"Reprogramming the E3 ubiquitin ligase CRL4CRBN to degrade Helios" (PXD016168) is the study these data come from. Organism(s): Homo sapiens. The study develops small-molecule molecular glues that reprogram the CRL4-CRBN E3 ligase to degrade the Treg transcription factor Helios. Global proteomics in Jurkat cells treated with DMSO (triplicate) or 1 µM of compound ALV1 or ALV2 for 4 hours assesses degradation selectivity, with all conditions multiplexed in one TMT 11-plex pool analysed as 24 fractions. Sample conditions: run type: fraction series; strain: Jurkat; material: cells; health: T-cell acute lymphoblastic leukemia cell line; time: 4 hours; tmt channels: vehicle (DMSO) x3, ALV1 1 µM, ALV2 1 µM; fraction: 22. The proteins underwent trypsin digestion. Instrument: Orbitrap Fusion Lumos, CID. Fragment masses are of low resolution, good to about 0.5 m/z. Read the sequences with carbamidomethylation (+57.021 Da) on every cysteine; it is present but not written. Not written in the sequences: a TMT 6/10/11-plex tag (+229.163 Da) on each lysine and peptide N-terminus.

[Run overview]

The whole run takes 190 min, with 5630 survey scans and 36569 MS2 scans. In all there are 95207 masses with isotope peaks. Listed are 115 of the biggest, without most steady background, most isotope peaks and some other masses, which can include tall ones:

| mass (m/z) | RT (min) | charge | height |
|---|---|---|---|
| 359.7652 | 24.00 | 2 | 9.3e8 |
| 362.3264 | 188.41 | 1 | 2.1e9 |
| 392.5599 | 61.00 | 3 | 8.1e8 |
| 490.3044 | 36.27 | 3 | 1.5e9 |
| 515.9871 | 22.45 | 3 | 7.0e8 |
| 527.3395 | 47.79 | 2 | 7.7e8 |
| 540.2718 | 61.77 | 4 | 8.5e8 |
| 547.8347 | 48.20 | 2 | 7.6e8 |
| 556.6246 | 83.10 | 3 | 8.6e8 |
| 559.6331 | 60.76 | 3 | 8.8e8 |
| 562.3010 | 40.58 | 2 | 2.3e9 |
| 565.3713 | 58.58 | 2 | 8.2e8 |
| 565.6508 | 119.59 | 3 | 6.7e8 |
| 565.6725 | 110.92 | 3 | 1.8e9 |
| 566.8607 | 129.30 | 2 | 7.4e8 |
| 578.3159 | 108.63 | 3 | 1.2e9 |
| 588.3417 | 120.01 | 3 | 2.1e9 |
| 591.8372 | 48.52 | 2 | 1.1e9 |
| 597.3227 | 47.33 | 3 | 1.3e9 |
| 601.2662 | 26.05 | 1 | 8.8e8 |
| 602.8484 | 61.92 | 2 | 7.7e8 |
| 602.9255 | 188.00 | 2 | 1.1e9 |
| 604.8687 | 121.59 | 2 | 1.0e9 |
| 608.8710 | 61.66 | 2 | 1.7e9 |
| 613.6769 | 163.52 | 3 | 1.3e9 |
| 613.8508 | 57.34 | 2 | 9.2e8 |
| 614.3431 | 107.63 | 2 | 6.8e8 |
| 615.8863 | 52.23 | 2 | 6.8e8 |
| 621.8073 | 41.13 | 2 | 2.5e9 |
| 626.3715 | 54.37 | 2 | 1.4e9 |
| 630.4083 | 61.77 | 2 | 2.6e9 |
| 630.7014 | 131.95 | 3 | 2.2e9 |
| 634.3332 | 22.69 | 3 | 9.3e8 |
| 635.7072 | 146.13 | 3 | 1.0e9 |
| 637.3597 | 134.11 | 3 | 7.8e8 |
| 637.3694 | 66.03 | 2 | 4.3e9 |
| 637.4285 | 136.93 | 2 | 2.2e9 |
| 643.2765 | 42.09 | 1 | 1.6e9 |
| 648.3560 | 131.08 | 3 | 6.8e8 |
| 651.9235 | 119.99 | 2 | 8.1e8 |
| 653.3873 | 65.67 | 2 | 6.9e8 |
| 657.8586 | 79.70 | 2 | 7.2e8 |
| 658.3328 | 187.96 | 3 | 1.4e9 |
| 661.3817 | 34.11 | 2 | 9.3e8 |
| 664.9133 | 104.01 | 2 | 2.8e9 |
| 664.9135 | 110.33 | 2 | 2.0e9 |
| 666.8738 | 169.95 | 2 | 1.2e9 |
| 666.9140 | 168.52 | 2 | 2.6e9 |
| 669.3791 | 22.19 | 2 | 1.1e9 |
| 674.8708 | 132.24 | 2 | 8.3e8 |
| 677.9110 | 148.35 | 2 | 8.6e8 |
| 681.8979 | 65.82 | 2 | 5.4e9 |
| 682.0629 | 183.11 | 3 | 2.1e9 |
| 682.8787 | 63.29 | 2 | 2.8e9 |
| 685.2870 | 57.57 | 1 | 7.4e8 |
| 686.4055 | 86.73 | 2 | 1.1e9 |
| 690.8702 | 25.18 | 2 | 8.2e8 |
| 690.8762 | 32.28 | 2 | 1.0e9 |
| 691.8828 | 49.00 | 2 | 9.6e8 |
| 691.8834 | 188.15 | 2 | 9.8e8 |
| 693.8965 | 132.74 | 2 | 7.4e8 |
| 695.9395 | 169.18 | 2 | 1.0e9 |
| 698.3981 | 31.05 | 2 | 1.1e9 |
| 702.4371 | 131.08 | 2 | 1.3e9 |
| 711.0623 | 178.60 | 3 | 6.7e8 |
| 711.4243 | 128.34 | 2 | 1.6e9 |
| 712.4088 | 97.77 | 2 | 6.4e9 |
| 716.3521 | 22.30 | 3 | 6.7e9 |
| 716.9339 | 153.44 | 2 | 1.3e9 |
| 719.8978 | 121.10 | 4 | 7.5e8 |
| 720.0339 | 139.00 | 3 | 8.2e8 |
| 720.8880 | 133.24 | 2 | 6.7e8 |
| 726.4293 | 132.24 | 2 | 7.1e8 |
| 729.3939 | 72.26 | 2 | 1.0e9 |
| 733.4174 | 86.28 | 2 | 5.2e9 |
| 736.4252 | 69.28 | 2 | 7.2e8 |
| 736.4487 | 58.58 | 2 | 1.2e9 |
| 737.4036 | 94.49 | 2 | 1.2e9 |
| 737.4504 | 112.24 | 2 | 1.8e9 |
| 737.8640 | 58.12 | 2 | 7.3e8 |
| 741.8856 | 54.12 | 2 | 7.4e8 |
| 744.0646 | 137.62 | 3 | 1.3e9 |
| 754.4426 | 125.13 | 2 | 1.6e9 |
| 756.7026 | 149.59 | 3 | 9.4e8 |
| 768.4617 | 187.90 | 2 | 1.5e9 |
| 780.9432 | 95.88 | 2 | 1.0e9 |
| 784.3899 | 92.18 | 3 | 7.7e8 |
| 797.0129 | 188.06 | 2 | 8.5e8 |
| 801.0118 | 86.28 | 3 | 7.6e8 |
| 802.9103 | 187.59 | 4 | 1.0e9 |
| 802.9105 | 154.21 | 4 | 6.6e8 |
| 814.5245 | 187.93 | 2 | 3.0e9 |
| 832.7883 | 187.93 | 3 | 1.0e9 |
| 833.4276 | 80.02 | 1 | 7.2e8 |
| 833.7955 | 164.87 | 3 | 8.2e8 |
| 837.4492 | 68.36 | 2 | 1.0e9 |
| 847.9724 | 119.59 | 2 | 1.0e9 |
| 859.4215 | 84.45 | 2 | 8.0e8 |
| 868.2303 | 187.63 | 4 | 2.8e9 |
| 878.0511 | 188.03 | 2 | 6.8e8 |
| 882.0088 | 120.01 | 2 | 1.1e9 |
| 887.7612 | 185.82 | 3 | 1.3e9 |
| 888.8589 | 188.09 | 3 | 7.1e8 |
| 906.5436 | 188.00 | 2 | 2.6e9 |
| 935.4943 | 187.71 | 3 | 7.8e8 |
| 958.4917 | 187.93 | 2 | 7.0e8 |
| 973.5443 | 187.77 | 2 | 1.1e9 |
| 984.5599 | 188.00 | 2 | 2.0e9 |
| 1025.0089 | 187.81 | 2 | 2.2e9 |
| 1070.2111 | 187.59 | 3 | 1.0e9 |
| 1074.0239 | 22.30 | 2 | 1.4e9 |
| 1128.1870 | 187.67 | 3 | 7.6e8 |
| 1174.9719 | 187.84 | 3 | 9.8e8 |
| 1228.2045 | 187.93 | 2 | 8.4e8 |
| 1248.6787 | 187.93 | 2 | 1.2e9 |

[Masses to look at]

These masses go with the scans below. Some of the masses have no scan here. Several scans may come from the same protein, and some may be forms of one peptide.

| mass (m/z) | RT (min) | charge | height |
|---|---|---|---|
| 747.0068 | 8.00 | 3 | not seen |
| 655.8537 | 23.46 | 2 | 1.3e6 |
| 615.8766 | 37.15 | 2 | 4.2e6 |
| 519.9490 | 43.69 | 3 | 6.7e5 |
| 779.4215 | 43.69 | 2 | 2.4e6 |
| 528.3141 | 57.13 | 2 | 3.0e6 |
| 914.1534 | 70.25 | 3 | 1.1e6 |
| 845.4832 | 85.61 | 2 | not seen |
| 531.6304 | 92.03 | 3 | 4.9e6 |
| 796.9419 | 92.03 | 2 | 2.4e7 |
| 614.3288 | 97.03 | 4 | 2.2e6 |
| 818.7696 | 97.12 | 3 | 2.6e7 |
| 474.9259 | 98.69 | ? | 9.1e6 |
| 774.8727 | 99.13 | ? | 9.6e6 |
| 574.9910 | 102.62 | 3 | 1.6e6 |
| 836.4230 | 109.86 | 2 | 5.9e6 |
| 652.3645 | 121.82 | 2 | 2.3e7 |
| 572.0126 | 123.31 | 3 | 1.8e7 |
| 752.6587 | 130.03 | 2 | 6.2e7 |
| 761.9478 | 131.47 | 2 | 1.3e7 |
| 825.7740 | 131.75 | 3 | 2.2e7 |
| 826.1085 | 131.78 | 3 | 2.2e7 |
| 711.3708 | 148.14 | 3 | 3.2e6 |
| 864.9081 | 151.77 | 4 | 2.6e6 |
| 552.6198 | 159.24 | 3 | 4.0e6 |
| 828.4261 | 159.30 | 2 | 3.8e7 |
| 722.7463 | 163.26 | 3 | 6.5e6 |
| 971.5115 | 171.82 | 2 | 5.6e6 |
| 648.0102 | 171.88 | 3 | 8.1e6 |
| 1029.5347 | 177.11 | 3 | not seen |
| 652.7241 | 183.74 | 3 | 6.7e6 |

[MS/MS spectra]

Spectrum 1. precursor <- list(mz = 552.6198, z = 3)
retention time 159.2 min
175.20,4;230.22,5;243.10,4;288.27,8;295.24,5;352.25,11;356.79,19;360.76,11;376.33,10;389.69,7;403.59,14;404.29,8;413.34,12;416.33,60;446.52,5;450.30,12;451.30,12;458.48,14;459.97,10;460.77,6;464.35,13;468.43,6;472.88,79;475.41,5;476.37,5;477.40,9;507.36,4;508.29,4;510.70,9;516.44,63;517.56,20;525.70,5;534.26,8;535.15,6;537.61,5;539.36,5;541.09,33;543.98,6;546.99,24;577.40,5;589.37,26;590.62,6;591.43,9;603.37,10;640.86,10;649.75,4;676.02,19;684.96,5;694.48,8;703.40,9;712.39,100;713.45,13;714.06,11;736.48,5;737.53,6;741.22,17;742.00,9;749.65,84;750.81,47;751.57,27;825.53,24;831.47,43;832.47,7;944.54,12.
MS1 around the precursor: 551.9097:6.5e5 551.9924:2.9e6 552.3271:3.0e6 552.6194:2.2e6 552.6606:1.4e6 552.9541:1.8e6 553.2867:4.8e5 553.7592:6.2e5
Annotated peaks:
175.20,y1
288.27,y2
451.30,y3
712.39,y5
356.79,y5^2
825.53,y6
413.34,y6^2
477.40,y7^2
589.37,b3
703.40,b4
352.25,b4^2
831.47,b5
416.33,b5^2
944.54,b6
472.88,b6^2
603.37,b8^2
684.96,b9^2
404.29,y6-H2O^2
543.98,b7-H2O^2
676.02,b9-H2O^2
534.26,y8^2 or y4-H2O
546.99,p-H2O^3
713.45,y5 isotope
832.47,b5 isotope
Leading candidate: DLMNQLCTYIR (0.99)
Source protein: RNA N(6)-adenosine-methyltransferase METTL16 (METTL16, Q86W50)

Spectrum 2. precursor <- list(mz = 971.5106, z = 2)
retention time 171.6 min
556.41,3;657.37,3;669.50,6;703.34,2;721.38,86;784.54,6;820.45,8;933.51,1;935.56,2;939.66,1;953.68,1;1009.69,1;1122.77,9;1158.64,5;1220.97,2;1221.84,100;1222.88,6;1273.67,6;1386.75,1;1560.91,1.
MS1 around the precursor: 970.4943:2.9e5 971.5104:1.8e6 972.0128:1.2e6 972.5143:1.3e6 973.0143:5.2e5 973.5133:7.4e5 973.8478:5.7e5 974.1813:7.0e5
Annotated peaks:
721.38,y8
820.45,y9
933.51,y10
1158.64,y12
1273.67,y13
1386.75,y14
556.41,b3
669.50,b4
784.54,b5
1009.69,b7
1122.77,b8
1221.84,b9
1560.91,b14
703.34,y8-H2O
1222.88,b9 isotope
Leading candidate: NVLLDPQLVPGGGASEM[Oxidation] (0.90)
Source protein: T-complex protein 1 subunit gamma (CCT3, P49368)

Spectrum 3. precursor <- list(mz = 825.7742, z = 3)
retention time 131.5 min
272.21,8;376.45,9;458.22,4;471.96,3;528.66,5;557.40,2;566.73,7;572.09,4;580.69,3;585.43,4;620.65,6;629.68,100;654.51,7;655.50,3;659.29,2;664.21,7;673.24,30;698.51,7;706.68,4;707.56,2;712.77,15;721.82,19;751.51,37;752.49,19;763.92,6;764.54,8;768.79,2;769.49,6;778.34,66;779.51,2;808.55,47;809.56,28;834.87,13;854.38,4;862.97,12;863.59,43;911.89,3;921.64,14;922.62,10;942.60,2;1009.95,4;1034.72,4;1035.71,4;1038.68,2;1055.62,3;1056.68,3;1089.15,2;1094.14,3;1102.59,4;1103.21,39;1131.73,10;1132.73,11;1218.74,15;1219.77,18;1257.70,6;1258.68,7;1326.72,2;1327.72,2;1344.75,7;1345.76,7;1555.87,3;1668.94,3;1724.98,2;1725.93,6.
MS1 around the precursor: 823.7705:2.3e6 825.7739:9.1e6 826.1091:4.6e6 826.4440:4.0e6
Annotated peaks:
272.21,y2
458.22,y4
557.40,y5
654.51,y6
751.51,y7
376.45,y7^2
808.55,y8
921.64,y9
1034.72,y10
1131.73,y11
1218.74,y12
942.60,b5
471.96,b5^2
1055.62,b6
572.09,b7^2
1257.70,b8
629.68,b8^2
1344.75,b9
673.24,b9^2
721.82,b10^2
778.34,b11^2
834.87,b12^2
1724.98,b13
862.97,b13^2
1102.59,b18^2
1326.72,b9-H2O
1327.72,b9-NH3
712.77,b10-H2O^2 or b10-NH3^2
655.50,y6 isotope
752.49,y7 isotope
809.56,y8 isotope
922.62,y9 isotope
Leading candidate: RETYYLSDSPLLGPPVGEPR (0.99)
Source protein: G2 and S phase-expressed protein 1 (GTSE1, Q9NYZ3)

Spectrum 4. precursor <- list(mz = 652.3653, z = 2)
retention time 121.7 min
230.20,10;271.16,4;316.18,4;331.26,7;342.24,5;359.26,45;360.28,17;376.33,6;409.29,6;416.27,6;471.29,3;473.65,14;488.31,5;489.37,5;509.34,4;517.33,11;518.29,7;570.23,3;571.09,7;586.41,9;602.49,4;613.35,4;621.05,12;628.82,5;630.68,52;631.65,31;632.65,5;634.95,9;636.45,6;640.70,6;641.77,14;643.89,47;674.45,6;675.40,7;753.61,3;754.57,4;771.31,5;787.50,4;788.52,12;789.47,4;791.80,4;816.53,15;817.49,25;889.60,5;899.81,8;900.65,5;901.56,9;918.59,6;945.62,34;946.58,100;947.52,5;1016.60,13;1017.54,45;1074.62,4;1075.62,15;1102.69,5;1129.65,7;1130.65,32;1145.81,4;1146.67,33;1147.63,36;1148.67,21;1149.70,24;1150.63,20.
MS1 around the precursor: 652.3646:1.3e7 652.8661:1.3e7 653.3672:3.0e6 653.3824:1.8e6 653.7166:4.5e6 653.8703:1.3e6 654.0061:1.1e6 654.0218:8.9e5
Annotated peaks:
488.31,y4
674.45,y5
787.50,y6
945.62,y8
473.65,y8^2
416.27,b2
517.33,b3
816.53,b5
1016.60,b7
1129.65,b8
271.16,y2-NH3
342.24,y3-NH3
471.29,y4-NH3
331.26,a1
489.37,a3
602.49,a4
788.52,a5
359.26,y3 or b1
Leading candidate: EGTLWEALR (0.99)
Source protein: Bifunctional peptidase and arginyl-hydroxylase JMJD5 (KDM8, Q8N371)

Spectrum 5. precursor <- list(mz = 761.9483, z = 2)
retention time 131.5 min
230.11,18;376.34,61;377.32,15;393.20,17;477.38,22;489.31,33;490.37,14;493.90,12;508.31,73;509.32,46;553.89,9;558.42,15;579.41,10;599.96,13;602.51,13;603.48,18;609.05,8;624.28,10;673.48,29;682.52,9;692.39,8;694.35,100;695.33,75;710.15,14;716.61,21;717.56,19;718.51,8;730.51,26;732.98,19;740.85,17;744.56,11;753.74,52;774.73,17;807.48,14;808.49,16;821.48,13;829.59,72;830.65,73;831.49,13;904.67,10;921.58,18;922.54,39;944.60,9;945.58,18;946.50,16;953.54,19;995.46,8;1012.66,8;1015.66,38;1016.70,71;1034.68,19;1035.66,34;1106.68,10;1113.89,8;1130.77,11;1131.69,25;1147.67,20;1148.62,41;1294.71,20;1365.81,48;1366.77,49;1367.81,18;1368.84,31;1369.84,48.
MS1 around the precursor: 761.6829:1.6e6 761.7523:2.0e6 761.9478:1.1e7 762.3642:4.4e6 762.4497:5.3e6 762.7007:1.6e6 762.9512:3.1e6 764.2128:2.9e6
Annotated peaks:
376.34,y1
489.31,y2
602.51,y3
716.61,y4
829.59,y5
944.60,y6
1015.66,y7
1130.77,y8
393.20,b1
508.31,b2
579.41,b3
694.35,b4
807.48,b5
921.58,b6
1034.68,b7
1147.67,b8
377.32,y1 isotope
Leading candidate: YDADINLLK (0.99)
Source protein: Centrosomal protein of 112 kDa (CEP112, Q8N8E3)

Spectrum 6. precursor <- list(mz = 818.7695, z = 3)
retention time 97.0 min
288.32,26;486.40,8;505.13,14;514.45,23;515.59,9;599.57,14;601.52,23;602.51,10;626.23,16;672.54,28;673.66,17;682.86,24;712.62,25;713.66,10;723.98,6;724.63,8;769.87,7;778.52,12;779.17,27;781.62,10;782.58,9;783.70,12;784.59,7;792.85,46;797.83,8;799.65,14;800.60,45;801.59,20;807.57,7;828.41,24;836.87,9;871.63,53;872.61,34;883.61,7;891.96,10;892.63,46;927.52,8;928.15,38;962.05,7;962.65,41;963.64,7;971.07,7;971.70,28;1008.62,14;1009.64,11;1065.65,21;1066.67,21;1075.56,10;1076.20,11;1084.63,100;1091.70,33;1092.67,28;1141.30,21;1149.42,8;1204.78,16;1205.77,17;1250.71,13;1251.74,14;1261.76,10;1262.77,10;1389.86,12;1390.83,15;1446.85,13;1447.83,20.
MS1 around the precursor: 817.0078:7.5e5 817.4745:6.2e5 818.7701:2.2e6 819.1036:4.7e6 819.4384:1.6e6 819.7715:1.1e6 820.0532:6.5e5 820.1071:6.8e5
Annotated peaks:
288.32,y2
514.45,y4
601.52,y5
672.54,y6
800.60,y7
871.63,y8
1008.62,y9
505.13,y9^2
1065.65,y10
1250.71,y12
626.23,y12^2
682.86,y13^2
486.40,b2
599.57,b3
712.62,b4
799.65,b5
962.65,b6
1091.70,b7
1204.78,b8
1261.76,b9
1389.86,b10
1446.85,b11
723.98,b11^2
792.85,b12^2
927.52,b15^2
971.07,b16^2
781.62,b5-H2O
783.70,b12-H2O^2
962.05,b16-H2O^2
828.41,b13^2 or y15^2
515.59,y4 isotope
602.51,y5 isotope
713.66,b4 isotope
801.59,y7 isotope
872.61,y8 isotope
963.64,b6 isotope
1009.64,y9 isotope
1092.67,b7 isotope
Leading candidate: QQLLSYELGQGHAQASPEIR (0.99)
Source protein: SWI/SNF-related matrix-associated actin-dependent regulator of chromatin subfamily A-like protein 1 (SMARCAL1, Q9NZC9)

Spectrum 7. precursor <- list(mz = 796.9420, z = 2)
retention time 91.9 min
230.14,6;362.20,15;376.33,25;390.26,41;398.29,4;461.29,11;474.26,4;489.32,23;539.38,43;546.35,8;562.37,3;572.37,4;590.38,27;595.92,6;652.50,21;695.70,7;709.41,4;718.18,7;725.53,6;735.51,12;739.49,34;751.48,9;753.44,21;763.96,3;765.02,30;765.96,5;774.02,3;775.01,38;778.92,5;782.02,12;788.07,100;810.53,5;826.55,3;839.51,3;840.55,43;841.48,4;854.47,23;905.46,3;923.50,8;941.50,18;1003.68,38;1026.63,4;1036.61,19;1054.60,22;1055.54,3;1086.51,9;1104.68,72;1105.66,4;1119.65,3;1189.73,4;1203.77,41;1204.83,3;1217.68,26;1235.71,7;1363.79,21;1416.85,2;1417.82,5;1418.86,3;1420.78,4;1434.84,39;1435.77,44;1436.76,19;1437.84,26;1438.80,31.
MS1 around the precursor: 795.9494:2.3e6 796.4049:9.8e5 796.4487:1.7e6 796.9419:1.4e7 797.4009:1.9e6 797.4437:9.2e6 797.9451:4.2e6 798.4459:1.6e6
Annotated peaks:
376.33,y1
539.38,y2
652.50,y3
739.49,y4
840.55,y5
1003.68,y6
1104.68,y7
1203.77,y8
390.26,b1
489.32,b2
590.38,b3
753.44,b4
854.47,b5
941.50,b6
1054.60,b7
1217.68,b8
572.37,b3-H2O
735.51,b4-H2O
923.50,b6-H2O
1036.61,b7-H2O
362.20,a1
461.29,a2
562.37,a3
725.53,a4
826.55,a5
1026.63,a7
1189.73,a8
788.07,p-H2O^2
841.48,y5 isotope
1055.54,b7 isotope
1105.66,y7 isotope
1204.83,y8 isotope
Leading candidate: CVTYTSLYK (0.99)
Source protein: Tripartite motif-containing protein 26 (TRIM26, Q12899)

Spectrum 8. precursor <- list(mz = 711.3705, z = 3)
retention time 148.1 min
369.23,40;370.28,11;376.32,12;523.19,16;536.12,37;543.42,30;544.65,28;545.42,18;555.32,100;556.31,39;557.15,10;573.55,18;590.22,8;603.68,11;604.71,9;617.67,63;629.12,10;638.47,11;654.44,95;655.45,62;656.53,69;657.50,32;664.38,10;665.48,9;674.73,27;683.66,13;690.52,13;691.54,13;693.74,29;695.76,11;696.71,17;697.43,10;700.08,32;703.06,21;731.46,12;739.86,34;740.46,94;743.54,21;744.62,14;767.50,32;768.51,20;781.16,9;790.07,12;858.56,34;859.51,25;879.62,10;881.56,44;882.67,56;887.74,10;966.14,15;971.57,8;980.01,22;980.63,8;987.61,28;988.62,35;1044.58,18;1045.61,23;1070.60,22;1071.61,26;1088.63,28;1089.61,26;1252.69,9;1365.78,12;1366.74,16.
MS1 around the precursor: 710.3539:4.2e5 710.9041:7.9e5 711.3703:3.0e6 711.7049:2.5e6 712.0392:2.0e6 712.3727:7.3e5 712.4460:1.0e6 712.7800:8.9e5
Annotated peaks:
369.23,y3
555.32,y4
654.44,y5
767.50,y6
881.56,y7
1044.58,y8
523.19,y8^2
573.55,y9^2
887.74,y15^2
543.42,b3
656.53,b4
743.54,b5
858.56,b6
987.61,b7
1088.63,b8
1365.78,b10
683.66,b10^2
739.86,b11^2
882.67,b13^2
1070.60,b8-H2O
536.12,b8-H2O^2
617.67,b9-H2O^2
370.28,y3 isotope
556.31,y4 isotope
657.50,b4 isotope
768.51,y6 isotope
Leading candidate: EALISDETYNIVWGHR (0.99)
Source protein: DGAT1/2-independent enzyme synthesizing storage lipids (TMEM68, Q96MH6)

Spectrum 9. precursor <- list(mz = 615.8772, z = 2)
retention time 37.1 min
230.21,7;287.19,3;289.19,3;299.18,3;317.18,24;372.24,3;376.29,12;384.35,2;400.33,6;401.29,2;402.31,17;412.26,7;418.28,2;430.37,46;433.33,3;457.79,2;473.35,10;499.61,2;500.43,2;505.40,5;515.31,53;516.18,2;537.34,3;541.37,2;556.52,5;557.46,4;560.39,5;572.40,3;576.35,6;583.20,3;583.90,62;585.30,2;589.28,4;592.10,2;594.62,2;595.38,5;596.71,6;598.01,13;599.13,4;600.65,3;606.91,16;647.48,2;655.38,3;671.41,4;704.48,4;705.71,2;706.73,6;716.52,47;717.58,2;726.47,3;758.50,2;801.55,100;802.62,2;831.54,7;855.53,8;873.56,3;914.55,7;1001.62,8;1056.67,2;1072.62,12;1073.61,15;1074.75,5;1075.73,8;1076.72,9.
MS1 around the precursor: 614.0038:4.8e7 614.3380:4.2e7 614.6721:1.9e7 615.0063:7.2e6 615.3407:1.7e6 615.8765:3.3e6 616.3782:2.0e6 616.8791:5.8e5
Annotated peaks:
376.29,y1
505.40,y2
576.35,y3
647.48,y4
704.48,y5
801.55,y6
914.55,y7
457.79,y7^2
317.18,b1
430.37,b2
655.38,b5
726.47,b6
855.53,b7
412.26,b2-H2O
289.19,a1
402.31,a2
606.91,p-H2O^2
802.62,y6 isotope
Leading candidate: SIPGAAEK (0.99)
Source protein: G2 and S phase-expressed protein 1 (GTSE1, Q9NYZ3)

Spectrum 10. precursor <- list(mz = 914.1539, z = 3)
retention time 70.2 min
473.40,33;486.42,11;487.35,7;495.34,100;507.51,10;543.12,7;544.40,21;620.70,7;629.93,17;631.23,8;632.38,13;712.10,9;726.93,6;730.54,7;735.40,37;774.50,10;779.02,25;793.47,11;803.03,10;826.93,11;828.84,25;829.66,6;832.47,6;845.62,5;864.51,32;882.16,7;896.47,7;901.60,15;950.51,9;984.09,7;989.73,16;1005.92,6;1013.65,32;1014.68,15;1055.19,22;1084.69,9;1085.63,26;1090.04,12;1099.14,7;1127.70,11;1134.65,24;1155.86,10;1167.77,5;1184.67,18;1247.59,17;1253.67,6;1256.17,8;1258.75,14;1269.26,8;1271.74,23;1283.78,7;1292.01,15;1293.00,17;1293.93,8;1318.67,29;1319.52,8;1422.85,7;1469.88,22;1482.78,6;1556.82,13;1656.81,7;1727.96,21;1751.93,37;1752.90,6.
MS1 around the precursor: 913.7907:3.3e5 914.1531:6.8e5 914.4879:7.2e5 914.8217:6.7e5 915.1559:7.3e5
Annotated peaks:
632.38,y5
989.73,y6
495.34,y6^2
1258.75,y9
629.93,y9^2
1469.88,y11
735.40,y11^2
1556.82,y12
779.02,y12^2
828.84,y13^2
1099.14,y20^2
1127.70,y21^2
544.40,b4
730.54,b6
901.60,b9
1085.63,b11
1184.67,b12
1271.74,b13
1482.78,b15
1751.93,b18
1055.19,b19^2
1283.78,b23^2
1253.67,b13-H2O
1752.90,b18 isotope
Leading candidate: AGEGSVGGGLAVSPNPGDKPMTQR (0.99)
Source protein: Membrane protein FAM174A (FAM174A, Q8TBP5)

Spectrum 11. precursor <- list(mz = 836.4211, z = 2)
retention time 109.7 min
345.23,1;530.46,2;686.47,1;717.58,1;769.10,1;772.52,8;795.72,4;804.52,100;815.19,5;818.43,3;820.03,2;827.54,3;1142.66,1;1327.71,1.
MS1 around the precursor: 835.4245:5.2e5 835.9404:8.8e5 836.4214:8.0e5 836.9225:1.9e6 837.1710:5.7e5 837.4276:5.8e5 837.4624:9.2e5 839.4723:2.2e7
Annotated peaks:
345.23,b1
827.54,p-H2O^2
Leading candidate: DLM[Oxidation]NQLCTYIR (0.60); or another sequence or form (0.40)
Source protein: RNA N(6)-adenosine-methyltransferase METTL16 (METTL16, Q86W50), if the peptide is right

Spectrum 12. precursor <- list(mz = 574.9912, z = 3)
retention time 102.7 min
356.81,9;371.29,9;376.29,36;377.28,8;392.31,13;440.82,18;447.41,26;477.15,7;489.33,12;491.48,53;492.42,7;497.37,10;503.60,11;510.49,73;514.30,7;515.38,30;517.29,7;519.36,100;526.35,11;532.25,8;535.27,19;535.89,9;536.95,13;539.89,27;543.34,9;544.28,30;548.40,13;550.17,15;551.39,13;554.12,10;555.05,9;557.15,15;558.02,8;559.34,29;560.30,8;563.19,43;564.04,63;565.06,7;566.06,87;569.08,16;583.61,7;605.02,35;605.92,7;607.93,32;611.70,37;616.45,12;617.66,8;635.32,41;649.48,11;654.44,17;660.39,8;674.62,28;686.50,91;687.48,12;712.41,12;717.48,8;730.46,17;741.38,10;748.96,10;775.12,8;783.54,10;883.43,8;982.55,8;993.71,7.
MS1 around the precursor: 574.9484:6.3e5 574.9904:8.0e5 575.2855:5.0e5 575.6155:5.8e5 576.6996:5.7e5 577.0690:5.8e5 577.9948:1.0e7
Annotated peaks:
515.38,y4
616.45,y5
730.46,y6
519.36,y9^2
686.50,b4
783.54,b5
440.82,b6^2
993.71,b7
605.02,b9^2
775.12,b12^2
497.37,b7^2 or y4-H2O
569.08,p-H2O^3
687.48,b4 isotope
Leading candidate: LLTEPPLNTPENR (0.99)
Source protein: Actin-related protein 3 (ACTR3, P61158)

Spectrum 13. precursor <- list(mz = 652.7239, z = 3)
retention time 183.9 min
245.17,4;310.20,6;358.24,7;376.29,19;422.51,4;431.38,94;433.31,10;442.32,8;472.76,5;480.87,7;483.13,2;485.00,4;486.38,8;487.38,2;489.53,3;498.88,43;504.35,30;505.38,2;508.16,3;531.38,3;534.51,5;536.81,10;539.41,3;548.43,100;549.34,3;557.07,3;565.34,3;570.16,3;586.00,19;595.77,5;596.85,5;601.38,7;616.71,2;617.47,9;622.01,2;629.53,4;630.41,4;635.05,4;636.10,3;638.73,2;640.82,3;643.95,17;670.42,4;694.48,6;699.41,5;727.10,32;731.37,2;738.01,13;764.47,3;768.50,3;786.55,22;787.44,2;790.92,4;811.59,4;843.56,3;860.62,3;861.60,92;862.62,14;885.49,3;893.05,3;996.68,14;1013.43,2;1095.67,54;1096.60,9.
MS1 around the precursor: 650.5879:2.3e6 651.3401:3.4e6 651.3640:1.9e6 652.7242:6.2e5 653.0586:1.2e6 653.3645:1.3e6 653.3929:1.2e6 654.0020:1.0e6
Annotated peaks:
376.29,y1
504.35,y2
617.47,y3
764.47,y4
861.60,y5
431.38,y5^2
480.87,y6^2
586.00,y8^2
629.53,y9^2
531.38,b3
699.41,b5
786.55,b6
442.32,b7^2
996.68,b8
498.88,b8^2
1095.67,b9
548.43,b9^2
670.42,b11^2
727.10,b12^2
486.38,y2-H2O
843.56,y5-H2O
768.50,b6-H2O
433.31,b7-H2O^2
505.38,y2 isotope
787.44,b6 isotope
862.62,y5 isotope
1096.60,b9 isotope
Leading candidate: ATEPASPLVPFLQK (0.99)
Source protein: Sorting nexin-14 (SNX14, Q9Y5W7)

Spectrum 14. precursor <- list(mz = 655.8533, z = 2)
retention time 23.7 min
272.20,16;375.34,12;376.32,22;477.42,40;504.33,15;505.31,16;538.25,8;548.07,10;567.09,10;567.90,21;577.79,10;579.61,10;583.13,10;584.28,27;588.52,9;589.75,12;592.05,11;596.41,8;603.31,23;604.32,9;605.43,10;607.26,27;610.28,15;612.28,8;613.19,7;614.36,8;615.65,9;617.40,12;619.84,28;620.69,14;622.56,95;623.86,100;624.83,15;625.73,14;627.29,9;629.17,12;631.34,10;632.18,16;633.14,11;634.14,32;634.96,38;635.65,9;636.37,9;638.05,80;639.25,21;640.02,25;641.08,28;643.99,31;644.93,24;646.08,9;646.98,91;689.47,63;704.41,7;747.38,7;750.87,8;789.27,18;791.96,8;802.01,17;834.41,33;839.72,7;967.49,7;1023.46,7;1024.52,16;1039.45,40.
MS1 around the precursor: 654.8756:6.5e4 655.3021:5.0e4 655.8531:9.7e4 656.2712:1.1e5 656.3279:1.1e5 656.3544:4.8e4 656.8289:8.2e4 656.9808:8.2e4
Annotated peaks:
376.32,y1
477.42,y2
689.47,y4
967.49,y6
622.56,b3
834.41,b5
605.43,b3-NH3
646.98,p-H2O^2
Leading candidate: NYDPDTK (0.95)
Source protein: SWI/SNF-related matrix-associated actin-dependent regulator of chromatin subfamily A-like protein 1 (SMARCAL1, Q9NZC9)

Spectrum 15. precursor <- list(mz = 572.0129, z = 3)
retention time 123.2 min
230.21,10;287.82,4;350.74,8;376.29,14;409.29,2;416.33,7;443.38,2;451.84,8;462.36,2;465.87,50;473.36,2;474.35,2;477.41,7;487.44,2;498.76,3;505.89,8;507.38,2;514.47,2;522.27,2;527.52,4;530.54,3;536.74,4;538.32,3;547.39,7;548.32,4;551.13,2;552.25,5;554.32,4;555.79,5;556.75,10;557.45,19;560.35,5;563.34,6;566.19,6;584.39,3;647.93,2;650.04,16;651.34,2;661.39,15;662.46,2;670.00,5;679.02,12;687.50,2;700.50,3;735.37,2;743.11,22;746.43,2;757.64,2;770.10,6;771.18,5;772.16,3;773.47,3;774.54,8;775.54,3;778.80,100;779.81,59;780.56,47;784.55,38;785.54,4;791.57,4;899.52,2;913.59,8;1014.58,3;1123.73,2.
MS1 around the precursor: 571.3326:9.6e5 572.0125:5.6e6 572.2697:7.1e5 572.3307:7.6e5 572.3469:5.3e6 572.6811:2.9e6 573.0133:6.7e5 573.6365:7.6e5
Annotated peaks:
376.29,y1
477.41,y2
287.82,y3^2
687.50,y4
784.55,y5
527.52,y7^2
584.39,y8^2
650.04,y9^2
416.33,b1
547.39,b2
661.39,b3
774.54,b4
465.87,b5^2
514.47,b6^2
670.00,b9^2
557.45,y3-NH3
913.59,b5-NH3
662.46,b3 isotope
775.54,b4 isotope
785.54,y5 isotope
Leading candidate: WMNIRPLPTK (0.99)
Source protein: Zinc finger CCCH domain-containing protein 7A (ZC3H7A, Q8IWR0)

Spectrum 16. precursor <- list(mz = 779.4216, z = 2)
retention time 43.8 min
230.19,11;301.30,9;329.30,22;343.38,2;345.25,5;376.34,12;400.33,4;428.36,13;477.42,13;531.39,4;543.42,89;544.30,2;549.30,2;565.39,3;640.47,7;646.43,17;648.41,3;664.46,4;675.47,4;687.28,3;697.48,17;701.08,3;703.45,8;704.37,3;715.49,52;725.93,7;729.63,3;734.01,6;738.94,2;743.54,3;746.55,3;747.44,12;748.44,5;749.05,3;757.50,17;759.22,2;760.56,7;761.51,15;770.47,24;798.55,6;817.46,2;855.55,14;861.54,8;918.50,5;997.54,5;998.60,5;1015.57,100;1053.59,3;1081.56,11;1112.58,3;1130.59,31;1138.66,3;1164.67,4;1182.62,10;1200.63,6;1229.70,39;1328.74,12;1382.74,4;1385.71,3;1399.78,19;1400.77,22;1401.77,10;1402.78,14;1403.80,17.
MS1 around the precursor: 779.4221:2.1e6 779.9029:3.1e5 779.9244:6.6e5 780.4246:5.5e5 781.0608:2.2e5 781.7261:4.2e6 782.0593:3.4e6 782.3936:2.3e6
Annotated peaks:
376.34,y1
477.42,y2
640.47,y3
697.48,y4
798.55,y5
855.55,y6
1015.57,y7
1130.59,y8
1229.70,y9
329.30,b1
428.36,b2
543.42,b3
703.45,b4
760.56,b5
861.54,b6
918.50,b7
1081.56,b8
1182.62,b9
997.54,y7-H2O
998.60,y7-NH3
1112.58,y8-H2O
1164.67,b9-H2O
301.30,a1
400.33,a2
675.47,a4
1053.59,a8
770.47,p-H2O^2
544.30,b3 isotope
704.37,b4 isotope
Leading candidate: VVDCGTGYTK (0.99)
Source protein: Actin-related protein 3 (ACTR3, P61158) (or a close relative)

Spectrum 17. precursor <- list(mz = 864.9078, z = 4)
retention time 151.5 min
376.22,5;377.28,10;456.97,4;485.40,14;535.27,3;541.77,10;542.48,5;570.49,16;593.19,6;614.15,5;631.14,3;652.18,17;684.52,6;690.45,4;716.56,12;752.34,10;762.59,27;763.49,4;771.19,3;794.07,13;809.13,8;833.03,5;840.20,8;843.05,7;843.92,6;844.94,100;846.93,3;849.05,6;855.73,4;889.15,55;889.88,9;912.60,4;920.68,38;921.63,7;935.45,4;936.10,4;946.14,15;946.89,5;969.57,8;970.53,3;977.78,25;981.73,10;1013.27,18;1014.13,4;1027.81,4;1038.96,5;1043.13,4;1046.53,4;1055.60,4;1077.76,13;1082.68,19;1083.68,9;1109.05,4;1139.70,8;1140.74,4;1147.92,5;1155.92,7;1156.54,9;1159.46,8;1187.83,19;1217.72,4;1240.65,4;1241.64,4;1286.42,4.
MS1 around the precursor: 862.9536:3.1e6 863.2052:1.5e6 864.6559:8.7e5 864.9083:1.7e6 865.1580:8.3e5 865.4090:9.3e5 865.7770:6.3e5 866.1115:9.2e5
Annotated peaks:
920.68,y18^2
977.78,y19^2
1013.27,y20^2
1077.76,y21^2
1159.46,y22^2
1187.83,y23^2
377.28,b1
684.52,b4
912.60,b8
969.57,b9
1082.68,b10
541.77,b10^2
1139.70,b11
570.49,b11^2
716.56,b13^2
809.13,b15^2
935.45,b18^2
485.40,b9^2 or y9-H2O^2
970.53,b9 isotope
1083.68,b10 isotope
1140.74,b11 isotope
Leading candidate: FPPLGGGGGIGYEANPGVPPATM[Oxidation]SGSMM[Oxidation]GSDMR (0.20); or FPPLGGGGGIGYEANPGVPPATM[Oxidation]SGSM[Oxidation]MGSDMR (0.20); or FPPLGGGGGIGYEANPGVPPATM[Oxidation]SGSMMGSDM[Oxidation]R (0.20); or FPPLGGGGGIGYEANPGVPPATMSGSM[Oxidation]M[Oxidation]GSDMR (0.10); or another sequence or form (0.30)
Localization is not certain.
Source protein: Splicing factor, proline- and glutamine-rich (SFPQ, P23246), if the peptide is right

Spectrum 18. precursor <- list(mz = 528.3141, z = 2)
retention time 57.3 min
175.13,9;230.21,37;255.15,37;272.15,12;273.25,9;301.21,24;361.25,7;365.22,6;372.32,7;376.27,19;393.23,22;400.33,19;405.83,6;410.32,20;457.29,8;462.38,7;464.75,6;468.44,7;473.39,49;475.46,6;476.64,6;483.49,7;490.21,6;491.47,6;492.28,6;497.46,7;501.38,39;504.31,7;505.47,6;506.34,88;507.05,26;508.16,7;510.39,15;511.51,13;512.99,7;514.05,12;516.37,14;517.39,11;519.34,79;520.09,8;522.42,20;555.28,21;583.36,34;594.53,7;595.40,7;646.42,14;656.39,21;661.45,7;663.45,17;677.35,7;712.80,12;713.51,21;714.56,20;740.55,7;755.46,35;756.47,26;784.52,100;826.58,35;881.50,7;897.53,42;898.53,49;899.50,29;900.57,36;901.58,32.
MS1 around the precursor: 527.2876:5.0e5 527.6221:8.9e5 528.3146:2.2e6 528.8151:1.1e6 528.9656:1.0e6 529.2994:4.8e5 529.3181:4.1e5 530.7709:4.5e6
Annotated peaks:
175.13,y1
272.15,y2
555.28,y4
656.39,y5
755.46,y6
301.21,b1
400.33,b2
501.38,b3
784.52,b5
881.50,b6
255.15,y2-NH3
483.49,b3-H2O
372.32,a2
473.39,a3
519.34,p-H2O^2
Leading candidate: AVTPWPR (0.95)
Source protein: Iron-sulfur cluster assembly 2 homolog, mitochondrial (ISCA2, Q86U28)

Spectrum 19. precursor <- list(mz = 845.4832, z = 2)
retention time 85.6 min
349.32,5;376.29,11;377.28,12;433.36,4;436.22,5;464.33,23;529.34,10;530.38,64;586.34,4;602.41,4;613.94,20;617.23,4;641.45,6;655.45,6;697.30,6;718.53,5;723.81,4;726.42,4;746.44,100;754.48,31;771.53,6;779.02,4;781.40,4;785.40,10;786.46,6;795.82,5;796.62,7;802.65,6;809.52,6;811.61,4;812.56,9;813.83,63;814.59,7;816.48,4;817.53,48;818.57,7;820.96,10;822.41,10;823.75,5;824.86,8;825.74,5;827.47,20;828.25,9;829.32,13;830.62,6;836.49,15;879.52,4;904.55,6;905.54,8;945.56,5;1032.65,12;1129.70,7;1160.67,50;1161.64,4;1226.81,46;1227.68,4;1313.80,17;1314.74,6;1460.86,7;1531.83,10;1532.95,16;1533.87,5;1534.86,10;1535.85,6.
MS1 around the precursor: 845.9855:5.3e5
Annotated peaks:
376.29,y1
433.36,y2
530.38,y3
771.53,y5
945.56,y7
1129.70,y9
1226.81,y10
613.94,y10^2
1313.80,y11
377.28,b1
464.33,b2
1160.67,b9
1314.74,b11
754.48,y5-NH3
349.32,a1
1032.65,y8 or b8
836.49,p-H2O^2
1161.64,b9 isotope
1227.68,y10 isotope
Leading candidate: FSPPSSSLQPGK (0.99)
Source protein: Runt-related transcription factor 2 (RUNX2, Q13950)

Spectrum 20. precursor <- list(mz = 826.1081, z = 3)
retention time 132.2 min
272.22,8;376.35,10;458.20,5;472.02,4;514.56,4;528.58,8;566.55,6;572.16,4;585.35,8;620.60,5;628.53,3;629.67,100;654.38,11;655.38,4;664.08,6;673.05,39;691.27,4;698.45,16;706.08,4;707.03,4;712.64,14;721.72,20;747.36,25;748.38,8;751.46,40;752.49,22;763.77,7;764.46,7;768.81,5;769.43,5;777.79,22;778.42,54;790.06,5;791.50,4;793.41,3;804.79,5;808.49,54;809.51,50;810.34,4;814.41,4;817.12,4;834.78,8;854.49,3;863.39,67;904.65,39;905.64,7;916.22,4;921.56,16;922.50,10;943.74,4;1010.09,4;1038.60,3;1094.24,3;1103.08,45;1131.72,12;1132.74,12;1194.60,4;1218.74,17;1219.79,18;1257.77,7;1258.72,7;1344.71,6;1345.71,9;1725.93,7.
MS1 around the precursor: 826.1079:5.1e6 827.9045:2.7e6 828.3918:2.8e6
Annotated peaks:
272.22,y2
458.20,y4
654.38,y6
751.46,y7
376.35,y7^2
808.49,y8
921.56,y9
1131.72,y11
566.55,y11^2
1218.74,y12
472.02,b5^2
528.58,b6^2
1257.77,b8
629.67,b8^2
1344.71,b9
673.05,b9^2
721.72,b10^2
777.79,b11^2
834.78,b12^2
863.39,b13^2
791.50,y8-NH3
712.64,b10-H2O^2
655.38,y6 isotope
752.49,y7 isotope
922.50,y9 isotope
1258.72,b8 isotope
Leading candidate: RETYYLSDSPLLGPPVGEPR picked at isotope +1 (0.99)
Source protein: G2 and S phase-expressed protein 1 (GTSE1, Q9NYZ3)

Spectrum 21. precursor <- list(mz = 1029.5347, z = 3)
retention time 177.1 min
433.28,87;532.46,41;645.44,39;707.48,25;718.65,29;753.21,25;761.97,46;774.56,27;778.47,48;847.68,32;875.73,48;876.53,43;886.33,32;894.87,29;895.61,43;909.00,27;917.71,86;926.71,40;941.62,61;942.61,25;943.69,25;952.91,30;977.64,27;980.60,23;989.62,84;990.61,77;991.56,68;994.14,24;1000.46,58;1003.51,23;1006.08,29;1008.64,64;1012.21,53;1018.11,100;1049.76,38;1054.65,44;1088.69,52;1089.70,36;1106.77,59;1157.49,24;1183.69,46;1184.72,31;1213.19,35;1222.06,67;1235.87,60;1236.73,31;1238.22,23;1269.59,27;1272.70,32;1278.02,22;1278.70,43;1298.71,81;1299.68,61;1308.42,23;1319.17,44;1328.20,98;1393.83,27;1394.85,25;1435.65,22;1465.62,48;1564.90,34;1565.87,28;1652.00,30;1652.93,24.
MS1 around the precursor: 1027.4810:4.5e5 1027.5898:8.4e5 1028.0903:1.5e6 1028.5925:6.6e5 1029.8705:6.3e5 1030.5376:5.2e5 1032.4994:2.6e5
Annotated peaks:
433.28,y2
532.46,y3
645.44,y4
774.56,y5
875.73,y6
989.62,y7
1088.69,y8
1235.87,y9
1393.83,y11
1564.90,y13
1652.00,y14
894.87,y15^2
952.91,y16^2
707.48,b4
778.47,b5
941.62,b6
1054.65,b7
1183.69,b8
1298.71,b9
1435.65,b10
718.65,b10^2
761.97,b11^2
847.68,b13^2
926.71,b15^2
1000.46,b16^2
1049.76,b17^2
1106.77,b18^2
1157.49,b19^2
1222.06,b20^2
1278.02,b21^2
1238.22,y21-H2O^2
1269.59,b21-H2O^2 or b21-NH3^2
942.61,b6 isotope
1089.70,y8 isotope
1184.72,b8 isotope
1236.73,y9 isotope
1299.68,b9 isotope
1394.85,y11 isotope
1565.87,y13 isotope
1652.93,y14 isotope
Leading candidate: NSYIAYIEDHSGNGTFVNTELVGK (0.99)
Source protein: Serine/threonine-protein kinase Chk2 (CHEK2, O96017)

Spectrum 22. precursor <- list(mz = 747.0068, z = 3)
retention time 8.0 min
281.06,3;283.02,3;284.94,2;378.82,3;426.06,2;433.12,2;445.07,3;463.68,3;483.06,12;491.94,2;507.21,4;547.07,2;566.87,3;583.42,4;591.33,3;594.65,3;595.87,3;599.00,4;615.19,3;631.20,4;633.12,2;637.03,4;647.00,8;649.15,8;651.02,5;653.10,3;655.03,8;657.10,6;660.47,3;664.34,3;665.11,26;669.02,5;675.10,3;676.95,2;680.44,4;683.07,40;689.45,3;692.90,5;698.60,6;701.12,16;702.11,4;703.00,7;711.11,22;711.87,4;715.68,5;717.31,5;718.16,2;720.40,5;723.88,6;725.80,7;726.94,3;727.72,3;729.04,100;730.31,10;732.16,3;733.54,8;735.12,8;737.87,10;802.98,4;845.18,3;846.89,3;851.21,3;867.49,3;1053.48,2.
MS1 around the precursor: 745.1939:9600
Annotated peaks: no assignments
Leading candidate: unidentified

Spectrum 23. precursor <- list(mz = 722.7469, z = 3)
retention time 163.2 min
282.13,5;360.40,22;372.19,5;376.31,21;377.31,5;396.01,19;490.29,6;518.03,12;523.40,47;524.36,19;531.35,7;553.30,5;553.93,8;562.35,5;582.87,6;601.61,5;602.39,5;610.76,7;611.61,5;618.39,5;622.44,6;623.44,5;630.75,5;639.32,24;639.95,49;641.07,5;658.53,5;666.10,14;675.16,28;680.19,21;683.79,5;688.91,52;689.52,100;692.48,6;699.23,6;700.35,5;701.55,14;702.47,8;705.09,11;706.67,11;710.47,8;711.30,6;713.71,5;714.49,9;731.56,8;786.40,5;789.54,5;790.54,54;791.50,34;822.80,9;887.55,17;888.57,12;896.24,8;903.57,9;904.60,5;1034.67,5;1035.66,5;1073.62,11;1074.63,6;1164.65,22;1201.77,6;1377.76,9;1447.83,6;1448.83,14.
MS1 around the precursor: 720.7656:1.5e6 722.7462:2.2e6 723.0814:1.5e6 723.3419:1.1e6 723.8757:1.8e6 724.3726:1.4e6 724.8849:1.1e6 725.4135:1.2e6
Annotated peaks:
376.31,y1
523.40,y2
622.44,y3
360.40,y4^2
790.54,y5
396.01,y5^2
618.39,b4
731.56,b5
887.55,b7
1034.67,b8
518.03,b8^2
553.30,b9^2
610.76,b10^2
639.32,b11^2
688.91,b12^2
1447.83,b13
822.80,b15^2
896.24,b16^2
701.55,y4-H2O
680.19,b12-H2O^2
377.31,y1 isotope
524.36,y2 isotope
791.50,y5 isotope
888.57,b7 isotope
Leading candidate: TVTSLGVM[Oxidation]ADGVAPVFK (0.99)
Source protein: WW domain-binding protein 4 (WBP4, O75554)

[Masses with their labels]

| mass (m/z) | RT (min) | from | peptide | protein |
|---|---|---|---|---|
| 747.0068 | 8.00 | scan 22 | unassigned | - |
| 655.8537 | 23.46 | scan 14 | NYDPDTK | SMARCAL1 |
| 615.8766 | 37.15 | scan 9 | SIPGAAEK | GTSE1 |
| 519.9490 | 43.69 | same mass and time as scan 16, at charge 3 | VVDCGTGYTK | ACTR3 (or a close relative) |
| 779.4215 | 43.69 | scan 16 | VVDCGTGYTK | ACTR3 (or a close relative) |
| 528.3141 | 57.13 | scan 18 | AVTPWPR | ISCA2 |
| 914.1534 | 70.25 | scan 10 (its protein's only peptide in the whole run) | AGEGSVGGGLAVSPNPGDKPMTQR | FAM174A (rests on one peptide) |
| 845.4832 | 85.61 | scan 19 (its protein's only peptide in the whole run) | FSPPSSSLQPGK | RUNX2 (rests on one peptide) |
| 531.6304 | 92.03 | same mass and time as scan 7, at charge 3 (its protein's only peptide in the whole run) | CVTYTSLYK | TRIM26 (rests on one peptide) |
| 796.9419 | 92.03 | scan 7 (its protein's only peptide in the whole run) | CVTYTSLYK | TRIM26 (rests on one peptide) |
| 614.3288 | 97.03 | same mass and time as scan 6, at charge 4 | QQLLSYELGQGHAQASPEIR | SMARCAL1 |
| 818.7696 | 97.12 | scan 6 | QQLLSYELGQGHAQASPEIR | SMARCAL1 |
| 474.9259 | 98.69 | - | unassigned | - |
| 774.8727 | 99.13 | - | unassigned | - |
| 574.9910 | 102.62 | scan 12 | LLTEPPLNTPENR | ACTR3 |
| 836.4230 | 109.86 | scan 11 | DLM[Oxidation]NQLCTYIR (uncertain) | METTL16, if the peptide is right |
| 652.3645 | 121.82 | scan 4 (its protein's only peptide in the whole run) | EGTLWEALR | KDM8 (rests on one peptide) |
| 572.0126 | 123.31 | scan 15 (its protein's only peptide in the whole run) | WMNIRPLPTK | ZC3H7A (rests on one peptide) |
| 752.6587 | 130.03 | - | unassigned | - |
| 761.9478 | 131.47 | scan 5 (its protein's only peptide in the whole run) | YDADINLLK | CEP112 (rests on one peptide) |
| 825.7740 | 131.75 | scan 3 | RETYYLSDSPLLGPPVGEPR | GTSE1 |
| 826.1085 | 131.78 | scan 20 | RETYYLSDSPLLGPPVGEPR picked at isotope +1 | GTSE1 |
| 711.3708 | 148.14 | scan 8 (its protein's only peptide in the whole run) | EALISDETYNIVWGHR | TMEM68 (rests on one peptide) |
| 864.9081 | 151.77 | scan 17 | FPPLGGGGGIGYEANPGVPPATM[Oxidation]SGSMM[Oxidation]GSDMR (only a guess) | SFPQ, if the peptide is right |
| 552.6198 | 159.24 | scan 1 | DLMNQLCTYIR | METTL16 |
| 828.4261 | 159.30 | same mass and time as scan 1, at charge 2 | DLMNQLCTYIR | METTL16 |
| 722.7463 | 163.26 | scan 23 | TVTSLGVM[Oxidation]ADGVAPVFK | WBP4 |
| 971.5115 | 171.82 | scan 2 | NVLLDPQLVPGGGASEM[Oxidation] | CCT3 |
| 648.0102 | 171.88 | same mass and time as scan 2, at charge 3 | NVLLDPQLVPGGGASEM[Oxidation] | CCT3 |
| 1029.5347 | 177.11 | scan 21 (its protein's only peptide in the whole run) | NSYIAYIEDHSGNGTFVNTELVGK | CHEK2 (rests on one peptide) |
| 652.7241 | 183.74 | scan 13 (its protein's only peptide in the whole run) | ATEPASPLVPFLQK | SNX14 (rests on one peptide) |

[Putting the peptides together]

- Scans 3, 9 and 20: 2 peptides of G2 and S phase-expressed protein 1 (GTSE1, Q9NYZ3). These scans cover residues 163-182 and 247-254 of its 739 residues.
- Scans 6 and 14: 2 peptides of SWI/SNF-related matrix-associated actin-dependent regulator of chromatin subfamily A-like protein 1 (SMARCAL1, Q9NZC9). These scans cover residues 136-155 and 269-275 of its 954 residues.
- Scans 12 and 16: 2 peptides of Actin-related protein 3 (ACTR3, P61158). These scans cover residues 9-18 and 111-123 of its 418 residues. 1 of the peptides could also come from a close relative.